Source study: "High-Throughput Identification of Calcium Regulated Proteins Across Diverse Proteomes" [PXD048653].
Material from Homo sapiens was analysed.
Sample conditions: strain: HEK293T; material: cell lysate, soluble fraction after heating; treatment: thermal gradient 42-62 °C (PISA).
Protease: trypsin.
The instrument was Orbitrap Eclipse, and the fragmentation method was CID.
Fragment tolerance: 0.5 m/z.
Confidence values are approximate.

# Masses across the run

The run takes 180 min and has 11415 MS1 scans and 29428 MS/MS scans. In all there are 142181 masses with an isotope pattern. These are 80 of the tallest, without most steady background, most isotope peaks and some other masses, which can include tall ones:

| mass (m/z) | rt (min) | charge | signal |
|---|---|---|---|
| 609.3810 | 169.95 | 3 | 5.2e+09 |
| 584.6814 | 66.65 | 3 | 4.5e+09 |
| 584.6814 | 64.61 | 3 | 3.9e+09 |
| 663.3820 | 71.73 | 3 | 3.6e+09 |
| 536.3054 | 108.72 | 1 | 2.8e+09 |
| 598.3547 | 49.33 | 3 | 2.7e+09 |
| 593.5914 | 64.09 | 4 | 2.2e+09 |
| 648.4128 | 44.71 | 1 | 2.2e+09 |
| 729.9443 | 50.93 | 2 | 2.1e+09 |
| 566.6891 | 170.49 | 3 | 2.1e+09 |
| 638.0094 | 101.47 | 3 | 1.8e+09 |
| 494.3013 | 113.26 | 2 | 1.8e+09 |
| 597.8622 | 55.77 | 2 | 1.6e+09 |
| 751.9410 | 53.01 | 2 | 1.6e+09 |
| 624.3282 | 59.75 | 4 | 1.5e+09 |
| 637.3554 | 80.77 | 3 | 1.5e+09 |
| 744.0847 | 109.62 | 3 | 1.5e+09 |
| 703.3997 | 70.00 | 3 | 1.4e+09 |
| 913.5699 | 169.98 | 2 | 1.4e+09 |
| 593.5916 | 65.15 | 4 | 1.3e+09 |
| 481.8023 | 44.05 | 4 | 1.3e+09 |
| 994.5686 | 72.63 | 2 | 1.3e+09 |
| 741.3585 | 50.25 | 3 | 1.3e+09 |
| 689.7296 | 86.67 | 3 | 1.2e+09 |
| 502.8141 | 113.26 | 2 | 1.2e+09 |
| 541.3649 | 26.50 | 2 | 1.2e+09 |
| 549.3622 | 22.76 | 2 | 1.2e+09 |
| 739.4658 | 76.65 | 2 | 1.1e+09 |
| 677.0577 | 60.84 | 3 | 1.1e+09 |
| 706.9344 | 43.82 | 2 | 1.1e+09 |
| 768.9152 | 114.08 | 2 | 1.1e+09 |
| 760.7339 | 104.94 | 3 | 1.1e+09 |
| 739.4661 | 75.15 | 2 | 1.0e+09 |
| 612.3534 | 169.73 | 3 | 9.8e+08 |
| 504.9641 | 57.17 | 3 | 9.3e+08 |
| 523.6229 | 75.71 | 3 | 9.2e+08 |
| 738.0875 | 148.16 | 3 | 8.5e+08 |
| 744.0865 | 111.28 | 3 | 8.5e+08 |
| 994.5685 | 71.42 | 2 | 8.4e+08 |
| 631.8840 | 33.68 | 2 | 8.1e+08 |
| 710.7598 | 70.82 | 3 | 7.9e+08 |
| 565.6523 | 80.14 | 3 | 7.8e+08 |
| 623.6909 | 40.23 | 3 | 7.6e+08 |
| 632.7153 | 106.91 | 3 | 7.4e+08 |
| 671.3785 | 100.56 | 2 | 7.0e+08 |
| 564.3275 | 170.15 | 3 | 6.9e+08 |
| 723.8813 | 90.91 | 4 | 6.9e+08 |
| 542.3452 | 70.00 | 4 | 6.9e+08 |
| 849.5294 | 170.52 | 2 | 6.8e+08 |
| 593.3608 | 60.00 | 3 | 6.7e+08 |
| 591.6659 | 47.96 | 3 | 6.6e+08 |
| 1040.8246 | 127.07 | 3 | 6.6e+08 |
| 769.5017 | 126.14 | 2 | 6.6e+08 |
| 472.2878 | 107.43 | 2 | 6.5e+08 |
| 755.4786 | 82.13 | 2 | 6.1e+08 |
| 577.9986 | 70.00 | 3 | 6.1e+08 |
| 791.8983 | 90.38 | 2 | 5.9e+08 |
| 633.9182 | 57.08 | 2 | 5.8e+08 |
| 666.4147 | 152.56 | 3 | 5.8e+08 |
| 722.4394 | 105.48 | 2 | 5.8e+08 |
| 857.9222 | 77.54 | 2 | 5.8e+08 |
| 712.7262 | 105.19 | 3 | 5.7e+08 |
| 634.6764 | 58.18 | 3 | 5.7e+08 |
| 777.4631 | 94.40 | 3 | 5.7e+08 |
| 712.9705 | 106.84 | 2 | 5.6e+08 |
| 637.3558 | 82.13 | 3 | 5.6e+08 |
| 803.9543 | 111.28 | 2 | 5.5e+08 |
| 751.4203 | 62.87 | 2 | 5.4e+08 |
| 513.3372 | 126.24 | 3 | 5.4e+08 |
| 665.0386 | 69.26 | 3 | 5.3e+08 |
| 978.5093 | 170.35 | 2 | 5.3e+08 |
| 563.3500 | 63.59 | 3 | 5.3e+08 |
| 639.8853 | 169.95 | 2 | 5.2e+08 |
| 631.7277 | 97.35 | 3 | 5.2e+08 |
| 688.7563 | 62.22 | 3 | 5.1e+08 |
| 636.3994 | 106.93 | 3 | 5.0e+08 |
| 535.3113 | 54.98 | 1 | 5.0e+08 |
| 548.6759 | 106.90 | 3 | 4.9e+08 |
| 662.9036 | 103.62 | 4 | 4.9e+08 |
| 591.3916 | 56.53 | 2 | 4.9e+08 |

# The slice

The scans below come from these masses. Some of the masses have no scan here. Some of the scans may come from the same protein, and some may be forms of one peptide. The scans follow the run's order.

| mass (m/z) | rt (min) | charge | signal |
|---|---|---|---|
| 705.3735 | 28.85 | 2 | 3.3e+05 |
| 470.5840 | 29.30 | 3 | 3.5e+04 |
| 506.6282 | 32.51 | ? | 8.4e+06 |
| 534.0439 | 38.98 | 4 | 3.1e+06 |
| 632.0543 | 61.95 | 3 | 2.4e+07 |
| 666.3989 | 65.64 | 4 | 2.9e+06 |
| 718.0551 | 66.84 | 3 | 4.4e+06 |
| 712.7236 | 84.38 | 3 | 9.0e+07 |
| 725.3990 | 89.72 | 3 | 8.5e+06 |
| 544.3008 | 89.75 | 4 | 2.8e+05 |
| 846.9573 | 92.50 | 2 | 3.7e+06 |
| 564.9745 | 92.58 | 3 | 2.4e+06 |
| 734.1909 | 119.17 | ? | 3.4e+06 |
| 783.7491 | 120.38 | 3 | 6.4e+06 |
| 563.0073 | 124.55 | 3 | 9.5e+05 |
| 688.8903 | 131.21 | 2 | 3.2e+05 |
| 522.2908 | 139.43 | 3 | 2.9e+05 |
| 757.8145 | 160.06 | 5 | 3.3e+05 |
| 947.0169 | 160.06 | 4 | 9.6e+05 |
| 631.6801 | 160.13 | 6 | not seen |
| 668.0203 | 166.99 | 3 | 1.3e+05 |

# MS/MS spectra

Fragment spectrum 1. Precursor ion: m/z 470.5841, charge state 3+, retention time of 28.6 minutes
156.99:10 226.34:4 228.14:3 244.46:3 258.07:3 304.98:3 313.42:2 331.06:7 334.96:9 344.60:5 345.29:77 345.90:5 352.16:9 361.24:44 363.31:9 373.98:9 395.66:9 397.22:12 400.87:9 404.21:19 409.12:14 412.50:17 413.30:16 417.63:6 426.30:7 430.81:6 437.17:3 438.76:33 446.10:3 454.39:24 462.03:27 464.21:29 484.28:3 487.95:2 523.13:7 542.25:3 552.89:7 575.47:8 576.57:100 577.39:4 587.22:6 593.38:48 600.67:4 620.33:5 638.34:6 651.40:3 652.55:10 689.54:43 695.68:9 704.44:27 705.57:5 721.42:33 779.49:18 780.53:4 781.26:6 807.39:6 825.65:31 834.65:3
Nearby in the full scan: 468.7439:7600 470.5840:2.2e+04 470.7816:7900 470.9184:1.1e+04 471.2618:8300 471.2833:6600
Candidate peptides:
1. [+304.2071]-VTALQEEC[+57.0215]R | 99%
Ions assigned:
m/z 345.29: b4++
m/z 361.24: y5++
m/z 404.21: b1
m/z 464.21: y3
m/z 576.57: b3
m/z 577.39: b3 M+1
m/z 593.38: y4
m/z 689.54: b4
m/z 704.44: y5-NH3
m/z 705.57: y5-NH3 M+1
m/z 721.42: y5
m/z 834.65: y6

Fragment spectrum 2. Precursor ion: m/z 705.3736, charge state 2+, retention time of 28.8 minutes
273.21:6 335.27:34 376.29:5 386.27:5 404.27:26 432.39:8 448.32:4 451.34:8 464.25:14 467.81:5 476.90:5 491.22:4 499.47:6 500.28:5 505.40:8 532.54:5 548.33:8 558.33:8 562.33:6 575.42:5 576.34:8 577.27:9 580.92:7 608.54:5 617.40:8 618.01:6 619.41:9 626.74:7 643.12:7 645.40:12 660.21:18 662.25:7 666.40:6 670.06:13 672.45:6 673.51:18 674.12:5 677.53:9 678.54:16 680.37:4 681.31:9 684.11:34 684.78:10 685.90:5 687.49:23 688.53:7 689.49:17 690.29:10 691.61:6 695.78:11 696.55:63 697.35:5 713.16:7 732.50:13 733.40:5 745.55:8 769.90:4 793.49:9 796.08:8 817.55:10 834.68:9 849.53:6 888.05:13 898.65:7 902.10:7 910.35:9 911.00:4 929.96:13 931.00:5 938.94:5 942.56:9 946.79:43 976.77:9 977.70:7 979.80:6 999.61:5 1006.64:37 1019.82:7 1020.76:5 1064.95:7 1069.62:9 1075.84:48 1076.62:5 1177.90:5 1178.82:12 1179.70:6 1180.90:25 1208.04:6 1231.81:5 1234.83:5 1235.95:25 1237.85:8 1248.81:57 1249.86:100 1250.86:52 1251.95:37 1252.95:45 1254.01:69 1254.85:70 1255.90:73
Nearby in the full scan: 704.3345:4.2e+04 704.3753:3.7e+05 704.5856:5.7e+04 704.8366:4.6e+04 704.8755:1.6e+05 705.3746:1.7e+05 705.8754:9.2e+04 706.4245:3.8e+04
The same neutral mass as scan 1, in a different charge state and at about the same time. Recurring here: scan 1's b1, b4, y3 and y6.
Candidate peptides:
1. [+304.2071]-VTALQEEC[+57.0215]R | 99%
Ions assigned:
m/z 335.27: y2
m/z 376.29: a1
m/z 404.27: b1
m/z 464.25: y3
m/z 505.40: b2
m/z 548.33: a3
m/z 575.42: y4-H2O
m/z 689.49: b4
m/z 696.55: prec-H2O++
m/z 817.55: b5
m/z 834.68: y6
m/z 946.79: b6
m/z 1006.64: y8
m/z 1075.84: b7
m/z 1235.95: b8

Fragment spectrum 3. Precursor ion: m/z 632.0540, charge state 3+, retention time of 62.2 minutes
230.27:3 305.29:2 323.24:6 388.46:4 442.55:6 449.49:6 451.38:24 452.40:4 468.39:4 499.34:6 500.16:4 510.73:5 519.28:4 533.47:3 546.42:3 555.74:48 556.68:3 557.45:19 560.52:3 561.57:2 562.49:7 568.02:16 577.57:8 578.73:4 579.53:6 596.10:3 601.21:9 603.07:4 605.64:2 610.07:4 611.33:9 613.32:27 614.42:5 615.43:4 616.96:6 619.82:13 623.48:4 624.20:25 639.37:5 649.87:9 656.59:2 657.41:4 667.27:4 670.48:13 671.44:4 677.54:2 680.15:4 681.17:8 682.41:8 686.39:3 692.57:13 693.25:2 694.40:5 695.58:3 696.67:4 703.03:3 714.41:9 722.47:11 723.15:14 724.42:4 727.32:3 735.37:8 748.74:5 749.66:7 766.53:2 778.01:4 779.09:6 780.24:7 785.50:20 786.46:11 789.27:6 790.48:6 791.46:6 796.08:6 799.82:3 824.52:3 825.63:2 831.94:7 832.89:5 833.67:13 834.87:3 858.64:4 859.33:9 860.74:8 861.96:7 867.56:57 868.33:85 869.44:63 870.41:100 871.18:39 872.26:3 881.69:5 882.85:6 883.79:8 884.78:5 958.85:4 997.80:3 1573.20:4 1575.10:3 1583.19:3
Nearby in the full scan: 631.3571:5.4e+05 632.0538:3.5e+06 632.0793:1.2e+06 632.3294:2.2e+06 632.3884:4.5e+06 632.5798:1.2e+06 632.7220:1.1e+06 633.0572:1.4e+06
Candidate peptides:
1. [+304.2071]-YSDDLLK[+304.2071]K[+304.2071] | 90%
Ions assigned:
m/z 451.38: y1
m/z 452.40: y1 M+1
m/z 468.39: b1
m/z 555.74: y4++
m/z 613.32: y5++
m/z 670.48: b3
m/z 671.44: b3 M+1
m/z 714.41: y7++
m/z 722.47: b7++
m/z 785.50: b4
m/z 786.46: b4 M+1
m/z 883.79: y2
m/z 884.78: y2 M+1

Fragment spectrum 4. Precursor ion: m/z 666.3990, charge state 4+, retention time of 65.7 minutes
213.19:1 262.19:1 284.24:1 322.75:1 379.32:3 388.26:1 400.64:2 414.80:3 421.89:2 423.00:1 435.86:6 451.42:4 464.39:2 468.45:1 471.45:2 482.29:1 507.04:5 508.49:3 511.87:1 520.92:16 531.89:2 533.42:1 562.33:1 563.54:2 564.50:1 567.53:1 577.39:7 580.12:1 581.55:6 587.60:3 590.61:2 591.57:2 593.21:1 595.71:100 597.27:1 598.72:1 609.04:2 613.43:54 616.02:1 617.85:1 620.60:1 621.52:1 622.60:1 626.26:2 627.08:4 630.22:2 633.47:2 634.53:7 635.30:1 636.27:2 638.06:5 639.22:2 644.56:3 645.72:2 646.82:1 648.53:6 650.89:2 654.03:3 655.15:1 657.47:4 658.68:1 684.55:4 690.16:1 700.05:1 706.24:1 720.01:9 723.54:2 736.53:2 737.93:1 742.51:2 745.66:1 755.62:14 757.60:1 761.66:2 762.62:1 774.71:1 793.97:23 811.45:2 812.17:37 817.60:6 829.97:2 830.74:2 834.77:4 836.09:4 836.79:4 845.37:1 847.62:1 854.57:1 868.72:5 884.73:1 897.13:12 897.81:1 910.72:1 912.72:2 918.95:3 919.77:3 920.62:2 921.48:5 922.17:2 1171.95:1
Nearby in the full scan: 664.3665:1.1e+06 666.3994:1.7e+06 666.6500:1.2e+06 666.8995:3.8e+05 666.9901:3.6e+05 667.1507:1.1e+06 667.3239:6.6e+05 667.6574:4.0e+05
Candidate peptides:
1. IVAPGK[+304.2071]GILAADESTGSIAK[+304.2071]R | 99%
Ions assigned:
m/z 435.86: b6++
m/z 464.39: b7++
m/z 520.92: b8++
m/z 577.39: b9++
m/z 648.53: b11++
m/z 684.55: y10++
m/z 720.01: y11++
m/z 755.62: y12++
m/z 793.97: y18+++
m/z 812.17: y13++
m/z 868.72: y14++
m/z 897.13: y15++

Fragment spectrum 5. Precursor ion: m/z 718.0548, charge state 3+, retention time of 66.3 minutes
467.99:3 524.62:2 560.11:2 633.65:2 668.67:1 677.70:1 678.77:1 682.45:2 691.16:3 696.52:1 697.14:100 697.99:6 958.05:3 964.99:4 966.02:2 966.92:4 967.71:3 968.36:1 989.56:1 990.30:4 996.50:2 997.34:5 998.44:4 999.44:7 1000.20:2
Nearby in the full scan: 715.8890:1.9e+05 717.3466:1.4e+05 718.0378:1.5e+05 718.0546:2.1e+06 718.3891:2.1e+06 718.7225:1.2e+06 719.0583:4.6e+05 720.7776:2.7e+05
Candidate peptides:
1. [+304.2071]-FSHEEIAM[+15.9949]ATVTALRR | 90%
Ions assigned:
m/z 467.99: b5++

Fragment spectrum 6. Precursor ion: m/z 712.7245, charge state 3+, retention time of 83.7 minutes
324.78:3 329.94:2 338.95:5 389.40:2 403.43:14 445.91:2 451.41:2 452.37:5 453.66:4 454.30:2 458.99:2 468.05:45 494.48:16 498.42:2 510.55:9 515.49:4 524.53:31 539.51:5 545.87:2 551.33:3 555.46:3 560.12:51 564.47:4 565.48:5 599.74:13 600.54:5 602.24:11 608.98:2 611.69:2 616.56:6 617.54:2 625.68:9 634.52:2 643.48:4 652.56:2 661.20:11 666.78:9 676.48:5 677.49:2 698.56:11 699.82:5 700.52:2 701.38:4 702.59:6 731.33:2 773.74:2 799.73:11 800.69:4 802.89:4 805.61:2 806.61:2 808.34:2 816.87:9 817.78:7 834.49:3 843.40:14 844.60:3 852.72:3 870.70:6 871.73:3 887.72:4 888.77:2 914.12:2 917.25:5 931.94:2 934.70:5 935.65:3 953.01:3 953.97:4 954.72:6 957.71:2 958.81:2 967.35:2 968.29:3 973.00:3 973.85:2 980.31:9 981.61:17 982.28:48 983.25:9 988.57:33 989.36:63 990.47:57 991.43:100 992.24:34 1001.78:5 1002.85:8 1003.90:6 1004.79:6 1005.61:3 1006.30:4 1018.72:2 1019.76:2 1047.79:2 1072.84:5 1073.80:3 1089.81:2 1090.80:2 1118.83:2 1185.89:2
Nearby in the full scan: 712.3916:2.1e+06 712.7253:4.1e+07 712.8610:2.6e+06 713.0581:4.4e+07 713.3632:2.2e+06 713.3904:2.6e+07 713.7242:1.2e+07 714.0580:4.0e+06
Candidate peptides:
1. [+304.2071]-FSHEEIAMATVTALRR | 99%
Ions assigned:
m/z 403.43: b4++
m/z 452.37: b1
m/z 468.05: b5++
m/z 524.53: b6++
m/z 560.12: b7++
m/z 602.24: y11++
m/z 625.68: b8++
m/z 661.20: b9++
m/z 666.78: y12++
m/z 676.48: b3
m/z 677.49: b3 M+1
m/z 698.56: y6-NH3
m/z 799.73: y14++
m/z 843.40: y15++
m/z 981.61: b15++
m/z 1018.72: y9

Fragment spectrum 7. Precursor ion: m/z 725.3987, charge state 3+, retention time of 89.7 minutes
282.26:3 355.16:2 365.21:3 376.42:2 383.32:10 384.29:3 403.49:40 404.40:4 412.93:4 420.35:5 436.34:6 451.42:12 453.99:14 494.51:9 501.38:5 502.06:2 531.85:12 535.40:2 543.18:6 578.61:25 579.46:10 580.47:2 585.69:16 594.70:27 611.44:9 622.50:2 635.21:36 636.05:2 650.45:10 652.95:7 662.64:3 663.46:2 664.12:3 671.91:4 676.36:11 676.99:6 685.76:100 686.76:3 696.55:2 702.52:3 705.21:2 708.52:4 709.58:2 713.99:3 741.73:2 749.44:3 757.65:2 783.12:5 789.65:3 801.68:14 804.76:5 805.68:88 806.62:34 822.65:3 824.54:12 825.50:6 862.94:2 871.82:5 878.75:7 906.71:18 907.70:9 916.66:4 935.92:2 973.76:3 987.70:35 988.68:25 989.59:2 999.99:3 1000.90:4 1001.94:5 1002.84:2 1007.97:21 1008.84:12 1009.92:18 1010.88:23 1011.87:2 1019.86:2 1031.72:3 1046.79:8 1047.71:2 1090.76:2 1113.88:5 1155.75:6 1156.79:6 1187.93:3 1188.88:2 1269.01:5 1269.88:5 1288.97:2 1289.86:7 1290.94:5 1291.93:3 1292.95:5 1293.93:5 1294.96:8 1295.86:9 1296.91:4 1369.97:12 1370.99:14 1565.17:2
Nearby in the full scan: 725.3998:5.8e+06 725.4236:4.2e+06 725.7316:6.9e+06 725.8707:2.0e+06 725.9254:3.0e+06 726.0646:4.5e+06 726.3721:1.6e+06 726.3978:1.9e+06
Candidate peptides:
1. [+304.2071]-MPYQYPALTPEQK[+304.2071] | 99%
Ions assigned:
m/z 403.49: y4++
m/z 436.34: b1
m/z 451.42: y1
m/z 453.99: y5++
m/z 494.51: b5++
m/z 578.61: b7++
m/z 585.69: y8-H2O++
m/z 594.70: y8++
m/z 635.21: b8++
m/z 676.36: y9++
m/z 685.76: b9++
m/z 696.55: b3
m/z 708.52: y3
m/z 709.58: y3 M+1
m/z 805.68: y4
m/z 806.62: y4 M+1
m/z 824.54: b4
m/z 825.50: b4 M+1
m/z 906.71: y5
m/z 907.70: y5 M+1
m/z 987.70: b5
m/z 988.68: b5 M+1
m/z 1019.86: y6
m/z 1090.76: y7
m/z 1155.75: b7
m/z 1187.93: y8
m/z 1188.88: y8 M+1
m/z 1269.01: b8
m/z 1269.88: b8 M+1
m/z 1369.97: b9

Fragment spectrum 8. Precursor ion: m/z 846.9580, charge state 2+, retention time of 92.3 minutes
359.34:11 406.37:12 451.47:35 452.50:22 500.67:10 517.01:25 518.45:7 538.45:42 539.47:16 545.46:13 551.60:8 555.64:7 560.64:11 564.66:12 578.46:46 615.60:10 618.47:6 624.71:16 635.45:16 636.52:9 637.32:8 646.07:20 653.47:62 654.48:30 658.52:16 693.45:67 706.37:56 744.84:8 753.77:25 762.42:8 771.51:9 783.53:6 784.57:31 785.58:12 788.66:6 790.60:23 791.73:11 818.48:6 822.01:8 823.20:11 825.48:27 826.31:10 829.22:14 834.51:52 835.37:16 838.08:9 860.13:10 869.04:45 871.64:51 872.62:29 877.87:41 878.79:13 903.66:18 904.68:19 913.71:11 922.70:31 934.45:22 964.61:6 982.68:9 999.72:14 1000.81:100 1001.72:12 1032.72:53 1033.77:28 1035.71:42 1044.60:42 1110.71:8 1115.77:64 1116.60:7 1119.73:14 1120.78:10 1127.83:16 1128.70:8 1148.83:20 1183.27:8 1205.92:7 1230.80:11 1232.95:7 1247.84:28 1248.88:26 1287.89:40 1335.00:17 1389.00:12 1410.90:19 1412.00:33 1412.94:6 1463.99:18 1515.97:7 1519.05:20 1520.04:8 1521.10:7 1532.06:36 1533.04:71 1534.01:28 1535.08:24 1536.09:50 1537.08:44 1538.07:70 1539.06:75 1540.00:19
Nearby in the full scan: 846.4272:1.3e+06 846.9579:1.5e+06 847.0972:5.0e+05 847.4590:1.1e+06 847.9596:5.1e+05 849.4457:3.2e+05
Candidate peptides:
1. [+304.2071]-TGDDSAALLGELAR | 99%
Ions assigned:
m/z 359.34: y3
m/z 406.37: b1
m/z 545.46: y5
m/z 578.46: b3
m/z 658.52: y6
m/z 693.45: b4
m/z 762.42: b5-H2O
m/z 771.51: y7
m/z 838.08: prec-H2O++
m/z 904.68: b7-H2O
m/z 913.71: y9
m/z 922.70: b7
m/z 982.68: y10-H2O
m/z 1000.81: y10
m/z 1001.72: y10 M+1
m/z 1035.71: b8
m/z 1115.77: y11
m/z 1116.60: y11 M+1
m/z 1148.83: b9
m/z 1205.92: b10
m/z 1230.80: y12
m/z 1287.89: y13
m/z 1335.00: b11
m/z 1519.05: b13
m/z 1520.04: b13 M+1

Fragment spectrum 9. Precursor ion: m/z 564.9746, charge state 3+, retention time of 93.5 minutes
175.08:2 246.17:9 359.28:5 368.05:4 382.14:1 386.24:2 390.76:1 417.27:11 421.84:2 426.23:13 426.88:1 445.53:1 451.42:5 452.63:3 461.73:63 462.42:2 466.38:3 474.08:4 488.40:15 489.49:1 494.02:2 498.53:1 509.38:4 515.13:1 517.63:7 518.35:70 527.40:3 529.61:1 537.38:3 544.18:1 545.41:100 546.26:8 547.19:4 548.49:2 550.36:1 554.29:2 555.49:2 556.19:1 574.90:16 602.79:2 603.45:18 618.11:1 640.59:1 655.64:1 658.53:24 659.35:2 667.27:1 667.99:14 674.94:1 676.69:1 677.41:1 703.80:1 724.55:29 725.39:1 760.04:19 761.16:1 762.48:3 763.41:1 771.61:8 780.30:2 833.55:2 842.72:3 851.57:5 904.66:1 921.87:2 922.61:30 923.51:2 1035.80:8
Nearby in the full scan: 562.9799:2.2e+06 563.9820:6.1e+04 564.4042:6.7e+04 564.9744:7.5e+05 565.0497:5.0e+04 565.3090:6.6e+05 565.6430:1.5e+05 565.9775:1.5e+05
Same neutral mass as scan 8, in a different charge state. Recurring here: that scan's b7, b8, y3, y5, y6 and y7.
Candidate peptides:
1. [+304.2071]-TGDDSAALLGELAR | 99%
Ions assigned:
m/z 246.17: y2
m/z 359.28: y3
m/z 426.23: b6++
m/z 461.73: b7++
m/z 488.40: y4
m/z 489.49: y4 M+1
m/z 509.38: b8-H2O++
m/z 518.35: b8++
m/z 527.40: y5-H2O
m/z 545.41: y5
m/z 546.26: y5 M+1
m/z 574.90: b9++
m/z 603.45: b10++
m/z 658.53: y6
m/z 659.35: y6 M+1
m/z 667.99: b11++
m/z 724.55: b12++
m/z 760.04: b13++
m/z 762.48: b5-H2O
m/z 763.41: b5-H2O M+1
m/z 771.61: y7
m/z 842.72: y8
m/z 851.57: b6
m/z 922.61: b7
m/z 923.51: b7 M+1
m/z 1035.80: b8

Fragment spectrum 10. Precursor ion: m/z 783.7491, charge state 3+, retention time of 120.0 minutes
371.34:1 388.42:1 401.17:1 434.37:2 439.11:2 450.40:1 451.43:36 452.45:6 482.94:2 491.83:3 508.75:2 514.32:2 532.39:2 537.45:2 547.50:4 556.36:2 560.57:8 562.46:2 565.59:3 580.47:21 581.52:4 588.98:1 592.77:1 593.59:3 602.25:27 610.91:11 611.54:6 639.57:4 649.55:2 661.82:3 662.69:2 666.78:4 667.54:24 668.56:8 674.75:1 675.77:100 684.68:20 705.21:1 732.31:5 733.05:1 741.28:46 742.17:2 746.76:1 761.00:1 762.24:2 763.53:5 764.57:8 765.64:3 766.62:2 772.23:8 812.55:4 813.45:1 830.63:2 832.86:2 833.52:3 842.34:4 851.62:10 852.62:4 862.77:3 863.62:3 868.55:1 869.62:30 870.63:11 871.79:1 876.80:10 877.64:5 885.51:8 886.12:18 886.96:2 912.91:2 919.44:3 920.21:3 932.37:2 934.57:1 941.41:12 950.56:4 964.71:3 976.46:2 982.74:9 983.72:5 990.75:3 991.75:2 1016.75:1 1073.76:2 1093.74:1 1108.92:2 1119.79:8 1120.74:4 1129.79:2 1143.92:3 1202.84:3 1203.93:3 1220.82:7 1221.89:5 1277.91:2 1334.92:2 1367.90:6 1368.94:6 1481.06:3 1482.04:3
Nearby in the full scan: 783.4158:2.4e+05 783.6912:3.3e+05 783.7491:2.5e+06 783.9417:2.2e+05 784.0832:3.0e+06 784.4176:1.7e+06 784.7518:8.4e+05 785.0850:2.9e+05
Candidate peptides:
1. [+304.2071]-EISELNETFLSDSEK[+304.2071] | 99%
Ions assigned:
m/z 451.43: y1
m/z 452.45: y1 M+1
m/z 547.50: b2
m/z 560.57: b7++
m/z 562.46: y2-H2O
m/z 565.59: y7++
m/z 580.47: y2
m/z 581.52: y2 M+1
m/z 602.25: b8-H2O++
m/z 610.91: b8++
m/z 649.55: y3-H2O
m/z 667.54: y3
m/z 668.56: y3 M+1
m/z 675.77: b9-H2O++
m/z 684.68: b9++
m/z 741.28: b10++
m/z 763.53: b4
m/z 764.57: y4-H2O
m/z 851.62: y5-H2O
m/z 869.62: y5
m/z 870.63: y5 M+1
m/z 876.80: b5 or b13-H2O++
m/z 941.41: b14-H2O++
m/z 964.71: y6-H2O
m/z 982.74: y6
m/z 983.72: y6 M+1
m/z 990.75: b6
m/z 991.75: b6 M+1
m/z 1119.79: b7
m/z 1120.74: b7 M+1
m/z 1129.79: y7
m/z 1220.82: b8
m/z 1221.89: b8 M+1
m/z 1367.90: b9
m/z 1368.94: b9 M+1
m/z 1481.06: b10
m/z 1482.04: b10 M+1

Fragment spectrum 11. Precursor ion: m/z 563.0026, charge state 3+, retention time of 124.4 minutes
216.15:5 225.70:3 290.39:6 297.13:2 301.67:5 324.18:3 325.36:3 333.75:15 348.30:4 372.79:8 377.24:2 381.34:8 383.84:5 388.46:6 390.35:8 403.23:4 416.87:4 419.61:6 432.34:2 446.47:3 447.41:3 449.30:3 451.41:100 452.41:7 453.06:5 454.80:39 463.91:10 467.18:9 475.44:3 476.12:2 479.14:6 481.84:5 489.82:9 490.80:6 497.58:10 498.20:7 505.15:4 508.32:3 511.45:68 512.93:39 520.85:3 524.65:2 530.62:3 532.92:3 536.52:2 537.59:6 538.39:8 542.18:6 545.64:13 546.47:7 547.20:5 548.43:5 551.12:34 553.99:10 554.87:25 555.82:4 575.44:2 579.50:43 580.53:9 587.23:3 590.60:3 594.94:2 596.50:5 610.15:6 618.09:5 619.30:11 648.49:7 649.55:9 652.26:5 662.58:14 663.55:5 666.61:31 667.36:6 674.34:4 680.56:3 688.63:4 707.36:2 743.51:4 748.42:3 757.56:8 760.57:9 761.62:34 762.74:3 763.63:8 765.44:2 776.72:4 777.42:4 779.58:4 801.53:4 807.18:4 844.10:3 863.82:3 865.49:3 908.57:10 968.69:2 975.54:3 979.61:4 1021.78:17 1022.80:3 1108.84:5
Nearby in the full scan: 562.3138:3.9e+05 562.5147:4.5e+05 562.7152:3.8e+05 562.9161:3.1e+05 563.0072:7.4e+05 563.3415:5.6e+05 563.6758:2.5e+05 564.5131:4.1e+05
Candidate peptides:
1. [+304.2071]-DLEVFLSQK[+304.2071] | 99%
Ions assigned:
m/z 333.75: y3++
m/z 381.34: b4++
m/z 451.41: y1
m/z 452.41: y1 M+1
m/z 454.80: b5++
m/z 463.91: y5++
m/z 511.45: b6++
m/z 554.87: b7++
m/z 579.50: y2
m/z 580.53: y2 M+1
m/z 619.30: b8++
m/z 649.55: y3-NH3
m/z 662.58: b3
m/z 663.55: b3 M+1
m/z 666.61: y3
m/z 761.62: b4
m/z 762.74: b4 M+1
m/z 779.58: y4
m/z 908.57: b5
m/z 1021.78: b6
m/z 1022.80: b6 M+1
m/z 1108.84: b7

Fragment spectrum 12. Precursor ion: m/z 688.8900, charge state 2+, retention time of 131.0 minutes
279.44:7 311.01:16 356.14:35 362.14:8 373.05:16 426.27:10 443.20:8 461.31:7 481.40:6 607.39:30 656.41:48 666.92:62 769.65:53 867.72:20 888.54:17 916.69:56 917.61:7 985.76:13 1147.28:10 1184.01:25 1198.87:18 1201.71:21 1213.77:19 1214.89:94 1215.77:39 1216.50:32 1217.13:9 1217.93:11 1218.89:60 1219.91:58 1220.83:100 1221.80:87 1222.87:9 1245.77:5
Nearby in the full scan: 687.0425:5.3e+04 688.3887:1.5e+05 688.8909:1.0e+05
Candidate peptides: no reliable match

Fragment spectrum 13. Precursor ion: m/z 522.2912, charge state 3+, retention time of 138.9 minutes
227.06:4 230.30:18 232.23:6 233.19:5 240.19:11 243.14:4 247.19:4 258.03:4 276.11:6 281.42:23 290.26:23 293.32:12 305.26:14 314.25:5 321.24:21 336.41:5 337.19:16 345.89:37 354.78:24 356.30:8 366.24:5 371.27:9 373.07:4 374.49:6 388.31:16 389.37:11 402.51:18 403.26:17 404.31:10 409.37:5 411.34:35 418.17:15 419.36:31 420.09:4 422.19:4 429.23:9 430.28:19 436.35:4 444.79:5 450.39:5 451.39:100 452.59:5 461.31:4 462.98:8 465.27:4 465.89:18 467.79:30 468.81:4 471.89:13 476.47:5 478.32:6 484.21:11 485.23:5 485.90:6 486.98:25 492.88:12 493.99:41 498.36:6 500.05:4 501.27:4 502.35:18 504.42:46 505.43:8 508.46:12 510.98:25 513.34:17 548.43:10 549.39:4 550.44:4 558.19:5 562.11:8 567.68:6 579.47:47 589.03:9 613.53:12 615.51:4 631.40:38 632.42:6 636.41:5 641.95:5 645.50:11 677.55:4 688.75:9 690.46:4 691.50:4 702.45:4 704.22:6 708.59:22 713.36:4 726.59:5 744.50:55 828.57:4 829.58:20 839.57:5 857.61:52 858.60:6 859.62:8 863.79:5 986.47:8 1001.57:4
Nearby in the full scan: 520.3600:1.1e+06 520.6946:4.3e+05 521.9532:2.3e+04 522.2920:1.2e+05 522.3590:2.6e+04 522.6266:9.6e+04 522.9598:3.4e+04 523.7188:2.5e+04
Candidate peptides:
1. DC[+57.0215]LLELIEQK[+304.2071] | 99%
Ions assigned:
m/z 276.11: b2
m/z 290.26: y2++
m/z 354.78: y3++
m/z 371.27: b3-H2O
m/z 411.34: y4++
m/z 451.39: y1
m/z 452.59: y1 M+1
m/z 467.79: y5++
m/z 493.99: b8++
m/z 502.35: b4
m/z 579.47: y2
m/z 589.03: y7++
m/z 631.40: b5
m/z 632.42: b5 M+1
m/z 645.50: y8++
m/z 691.50: y3-NH3
m/z 708.59: y3
m/z 744.50: b6
m/z 839.57: b7-H2O
m/z 857.61: b7
m/z 858.60: b7 M+1

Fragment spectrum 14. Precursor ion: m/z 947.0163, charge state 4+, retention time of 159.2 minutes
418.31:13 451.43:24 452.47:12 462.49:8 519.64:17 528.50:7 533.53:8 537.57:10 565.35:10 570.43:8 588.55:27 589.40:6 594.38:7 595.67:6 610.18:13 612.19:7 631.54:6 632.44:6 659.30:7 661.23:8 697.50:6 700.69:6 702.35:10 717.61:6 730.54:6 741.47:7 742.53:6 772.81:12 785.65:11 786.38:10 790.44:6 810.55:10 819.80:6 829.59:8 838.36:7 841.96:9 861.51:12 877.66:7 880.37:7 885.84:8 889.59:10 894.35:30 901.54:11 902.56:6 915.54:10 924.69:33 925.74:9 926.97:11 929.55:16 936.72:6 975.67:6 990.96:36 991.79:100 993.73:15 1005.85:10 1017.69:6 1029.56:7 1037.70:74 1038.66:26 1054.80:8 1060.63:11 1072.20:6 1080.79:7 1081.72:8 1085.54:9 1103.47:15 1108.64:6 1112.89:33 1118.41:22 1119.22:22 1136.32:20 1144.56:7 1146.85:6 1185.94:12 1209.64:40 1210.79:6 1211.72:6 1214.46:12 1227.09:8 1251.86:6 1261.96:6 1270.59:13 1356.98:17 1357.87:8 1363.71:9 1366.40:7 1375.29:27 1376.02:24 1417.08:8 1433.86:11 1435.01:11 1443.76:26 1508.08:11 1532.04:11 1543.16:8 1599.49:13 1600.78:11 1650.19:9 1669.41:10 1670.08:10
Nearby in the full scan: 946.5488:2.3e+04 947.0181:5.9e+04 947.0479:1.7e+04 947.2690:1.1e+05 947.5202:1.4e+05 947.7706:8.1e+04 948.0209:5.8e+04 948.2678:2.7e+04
Candidate peptides:
1. [+304.2071]-LDYNNIPTVVFSHPPIGTVGLTEDEAIHK[+304.2071] | 99%
Ions assigned:
m/z 418.31: b1
m/z 451.43: y1
m/z 533.53: b2
m/z 570.43: y2-H2O
m/z 588.55: y2
m/z 589.40: y2 M+1
m/z 772.81: y4
m/z 810.55: b4
m/z 894.35: y14++
m/z 901.54: y5
m/z 902.56: y5 M+1
m/z 924.69: b5
m/z 925.74: b5 M+1
m/z 990.96: y16++
m/z 1037.70: b6
m/z 1038.66: b6 M+1
m/z 1085.54: b17++
m/z 1103.47: y18++
m/z 1270.59: b21++
m/z 1417.08: y10 or b10-NH3
m/z 1433.86: b10
m/z 1543.16: b26++
m/z 1599.49: b27++

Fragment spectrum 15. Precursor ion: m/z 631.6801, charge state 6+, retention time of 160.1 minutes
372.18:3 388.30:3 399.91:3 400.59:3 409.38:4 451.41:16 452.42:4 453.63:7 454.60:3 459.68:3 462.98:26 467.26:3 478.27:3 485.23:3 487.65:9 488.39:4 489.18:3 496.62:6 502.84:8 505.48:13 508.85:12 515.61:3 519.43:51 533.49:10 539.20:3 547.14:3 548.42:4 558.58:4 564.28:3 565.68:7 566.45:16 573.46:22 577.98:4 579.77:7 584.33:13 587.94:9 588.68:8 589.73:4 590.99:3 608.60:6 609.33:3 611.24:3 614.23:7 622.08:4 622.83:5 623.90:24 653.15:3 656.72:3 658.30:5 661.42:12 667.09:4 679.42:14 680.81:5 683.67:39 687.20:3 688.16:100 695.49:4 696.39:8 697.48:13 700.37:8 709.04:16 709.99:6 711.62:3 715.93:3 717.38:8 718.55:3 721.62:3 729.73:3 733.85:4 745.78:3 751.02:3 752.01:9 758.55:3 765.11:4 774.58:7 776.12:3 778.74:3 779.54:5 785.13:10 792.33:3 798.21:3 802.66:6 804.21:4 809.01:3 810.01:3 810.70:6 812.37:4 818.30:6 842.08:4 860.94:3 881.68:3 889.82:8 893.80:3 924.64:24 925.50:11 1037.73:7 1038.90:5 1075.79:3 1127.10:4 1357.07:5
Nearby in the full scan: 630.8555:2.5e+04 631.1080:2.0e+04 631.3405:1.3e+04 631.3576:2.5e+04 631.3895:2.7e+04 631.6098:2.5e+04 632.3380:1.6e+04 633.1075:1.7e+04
Same neutral mass as scan 14, in a different charge state. Shared peaks include that scan's b2, b5, b6 and y1.
Candidate peptides:
1. [+304.2071]-LDYNNIPTVVFSHPPIGTVGLTEDEAIHK[+304.2071] | 99%
Ions assigned:
m/z 451.41: y1
m/z 452.42: y1 M+1
m/z 462.98: b5++
m/z 505.48: a2
m/z 508.85: y6++
m/z 519.43: b6++
m/z 533.49: b2
m/z 573.46: y7++
m/z 623.90: y8++
m/z 661.42: y16+++
m/z 683.67: y3-H2O
m/z 696.39: b3
m/z 709.04: y10++
m/z 785.13: y19+++
m/z 924.64: b5
m/z 925.50: b5 M+1
m/z 1037.73: b6
m/z 1038.90: b6 M+1

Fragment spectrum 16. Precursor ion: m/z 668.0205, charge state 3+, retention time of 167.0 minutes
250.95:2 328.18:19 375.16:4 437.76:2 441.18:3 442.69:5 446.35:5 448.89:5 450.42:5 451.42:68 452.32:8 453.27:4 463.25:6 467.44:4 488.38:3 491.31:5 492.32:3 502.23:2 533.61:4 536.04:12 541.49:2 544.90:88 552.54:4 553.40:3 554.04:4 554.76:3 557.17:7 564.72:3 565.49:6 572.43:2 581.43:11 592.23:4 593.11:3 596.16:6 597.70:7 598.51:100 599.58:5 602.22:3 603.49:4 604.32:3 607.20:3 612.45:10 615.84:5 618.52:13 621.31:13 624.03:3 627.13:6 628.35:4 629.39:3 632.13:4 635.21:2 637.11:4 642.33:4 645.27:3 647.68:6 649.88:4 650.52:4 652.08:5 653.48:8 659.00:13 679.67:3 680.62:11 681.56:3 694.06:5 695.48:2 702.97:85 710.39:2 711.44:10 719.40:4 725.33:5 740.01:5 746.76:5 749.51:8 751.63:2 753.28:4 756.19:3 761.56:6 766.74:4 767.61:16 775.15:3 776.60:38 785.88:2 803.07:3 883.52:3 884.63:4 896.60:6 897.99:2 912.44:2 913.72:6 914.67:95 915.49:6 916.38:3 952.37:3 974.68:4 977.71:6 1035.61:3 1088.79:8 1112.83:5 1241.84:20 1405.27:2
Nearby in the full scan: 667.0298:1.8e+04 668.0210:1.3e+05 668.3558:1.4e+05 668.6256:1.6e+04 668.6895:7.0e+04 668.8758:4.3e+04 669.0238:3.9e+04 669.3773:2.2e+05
Candidate peptides:
1. [+304.2071]-LDFSFPDDYFK[+304.2071] | 99%
Ions assigned:
m/z 451.42: y1
m/z 452.32: y1 M+1
m/z 533.61: b2
m/z 536.04: y6-H2O++
m/z 544.90: y6++
m/z 581.43: y2-NH3
m/z 598.51: y2
m/z 599.58: y2 M+1
m/z 612.45: b8-H2O++
m/z 618.52: y7++
m/z 621.31: b8++
m/z 680.62: b3
m/z 681.56: b3 M+1
m/z 702.97: b9++
m/z 761.56: y3
m/z 767.61: b4
m/z 776.60: b10++
m/z 914.67: b5
m/z 915.49: b5 M+1
m/z 1088.79: y6
m/z 1241.84: b8

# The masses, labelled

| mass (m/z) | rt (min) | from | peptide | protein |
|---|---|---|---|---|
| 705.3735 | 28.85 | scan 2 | [+304.2071]-VTALQEEC[+57.0215]R | GCC2 |
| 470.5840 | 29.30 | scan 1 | [+304.2071]-VTALQEEC[+57.0215]R | GCC2 |
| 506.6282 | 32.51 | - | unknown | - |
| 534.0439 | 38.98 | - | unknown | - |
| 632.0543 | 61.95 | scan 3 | [+304.2071]-YSDDLLK[+304.2071]K[+304.2071] | QNG1 |
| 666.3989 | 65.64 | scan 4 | IVAPGK[+304.2071]GILAADESTGSIAK[+304.2071]R | ALDOA |
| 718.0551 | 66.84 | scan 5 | [+304.2071]-FSHEEIAM[+15.9949]ATVTALRR | ALDOA |
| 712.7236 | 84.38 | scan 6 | [+304.2071]-FSHEEIAMATVTALRR | ALDOA |
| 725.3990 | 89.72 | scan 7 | [+304.2071]-MPYQYPALTPEQK[+304.2071] | ALDOA |
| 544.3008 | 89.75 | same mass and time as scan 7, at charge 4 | [+304.2071]-MPYQYPALTPEQK[+304.2071] | ALDOA |
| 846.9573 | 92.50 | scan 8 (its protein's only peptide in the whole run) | [+304.2071]-TGDDSAALLGELAR | TMEM102 (rests on one peptide) |
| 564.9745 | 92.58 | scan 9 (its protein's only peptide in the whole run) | [+304.2071]-TGDDSAALLGELAR | TMEM102 (rests on one peptide) |
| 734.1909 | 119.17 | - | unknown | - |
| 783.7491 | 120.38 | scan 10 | [+304.2071]-EISELNETFLSDSEK[+304.2071] | GCC2 |
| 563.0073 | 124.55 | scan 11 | [+304.2071]-DLEVFLSQK[+304.2071] | GCC2 |
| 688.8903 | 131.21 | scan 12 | unknown | - |
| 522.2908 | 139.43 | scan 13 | DC[+57.0215]LLELIEQK[+304.2071] | QNG1 |
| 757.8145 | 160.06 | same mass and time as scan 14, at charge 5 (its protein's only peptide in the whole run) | [+304.2071]-LDYNNIPTVVFSHPPIGTVGLTEDEAIHK[+304.2071] | GSR (rests on one peptide) |
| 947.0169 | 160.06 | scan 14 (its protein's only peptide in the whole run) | [+304.2071]-LDYNNIPTVVFSHPPIGTVGLTEDEAIHK[+304.2071] | GSR (rests on one peptide) |
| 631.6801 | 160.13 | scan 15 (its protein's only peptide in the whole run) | [+304.2071]-LDYNNIPTVVFSHPPIGTVGLTEDEAIHK[+304.2071] | GSR (rests on one peptide) |
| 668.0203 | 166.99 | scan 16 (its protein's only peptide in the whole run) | [+304.2071]-LDFSFPDDYFK[+304.2071] | TRIO (rests on one peptide) |

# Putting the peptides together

- Scans 1, 2, 10 and 11: 3 peptides of GRIP and coiled-coil domain-containing protein 2 (GCC2, Q8IWJ2). These scans cover residues 436-450, 707-715 and 1299-1307 of its 1684 residues.
- Scans 3 and 13: 2 peptides of Queuosine 5'-phosphate N-glycosylase/hydrolase (QNG1, Q5T6V5). These scans cover residues 254-261 and 291-300 of its 341 residues.
- Scans 4, 5, 6 and 7: 3 peptides of Fructose-bisphosphate aldolase A (ALDOA, P04075). These scans cover residues 1-13, 23-43 and 244-259 of its 364 residues.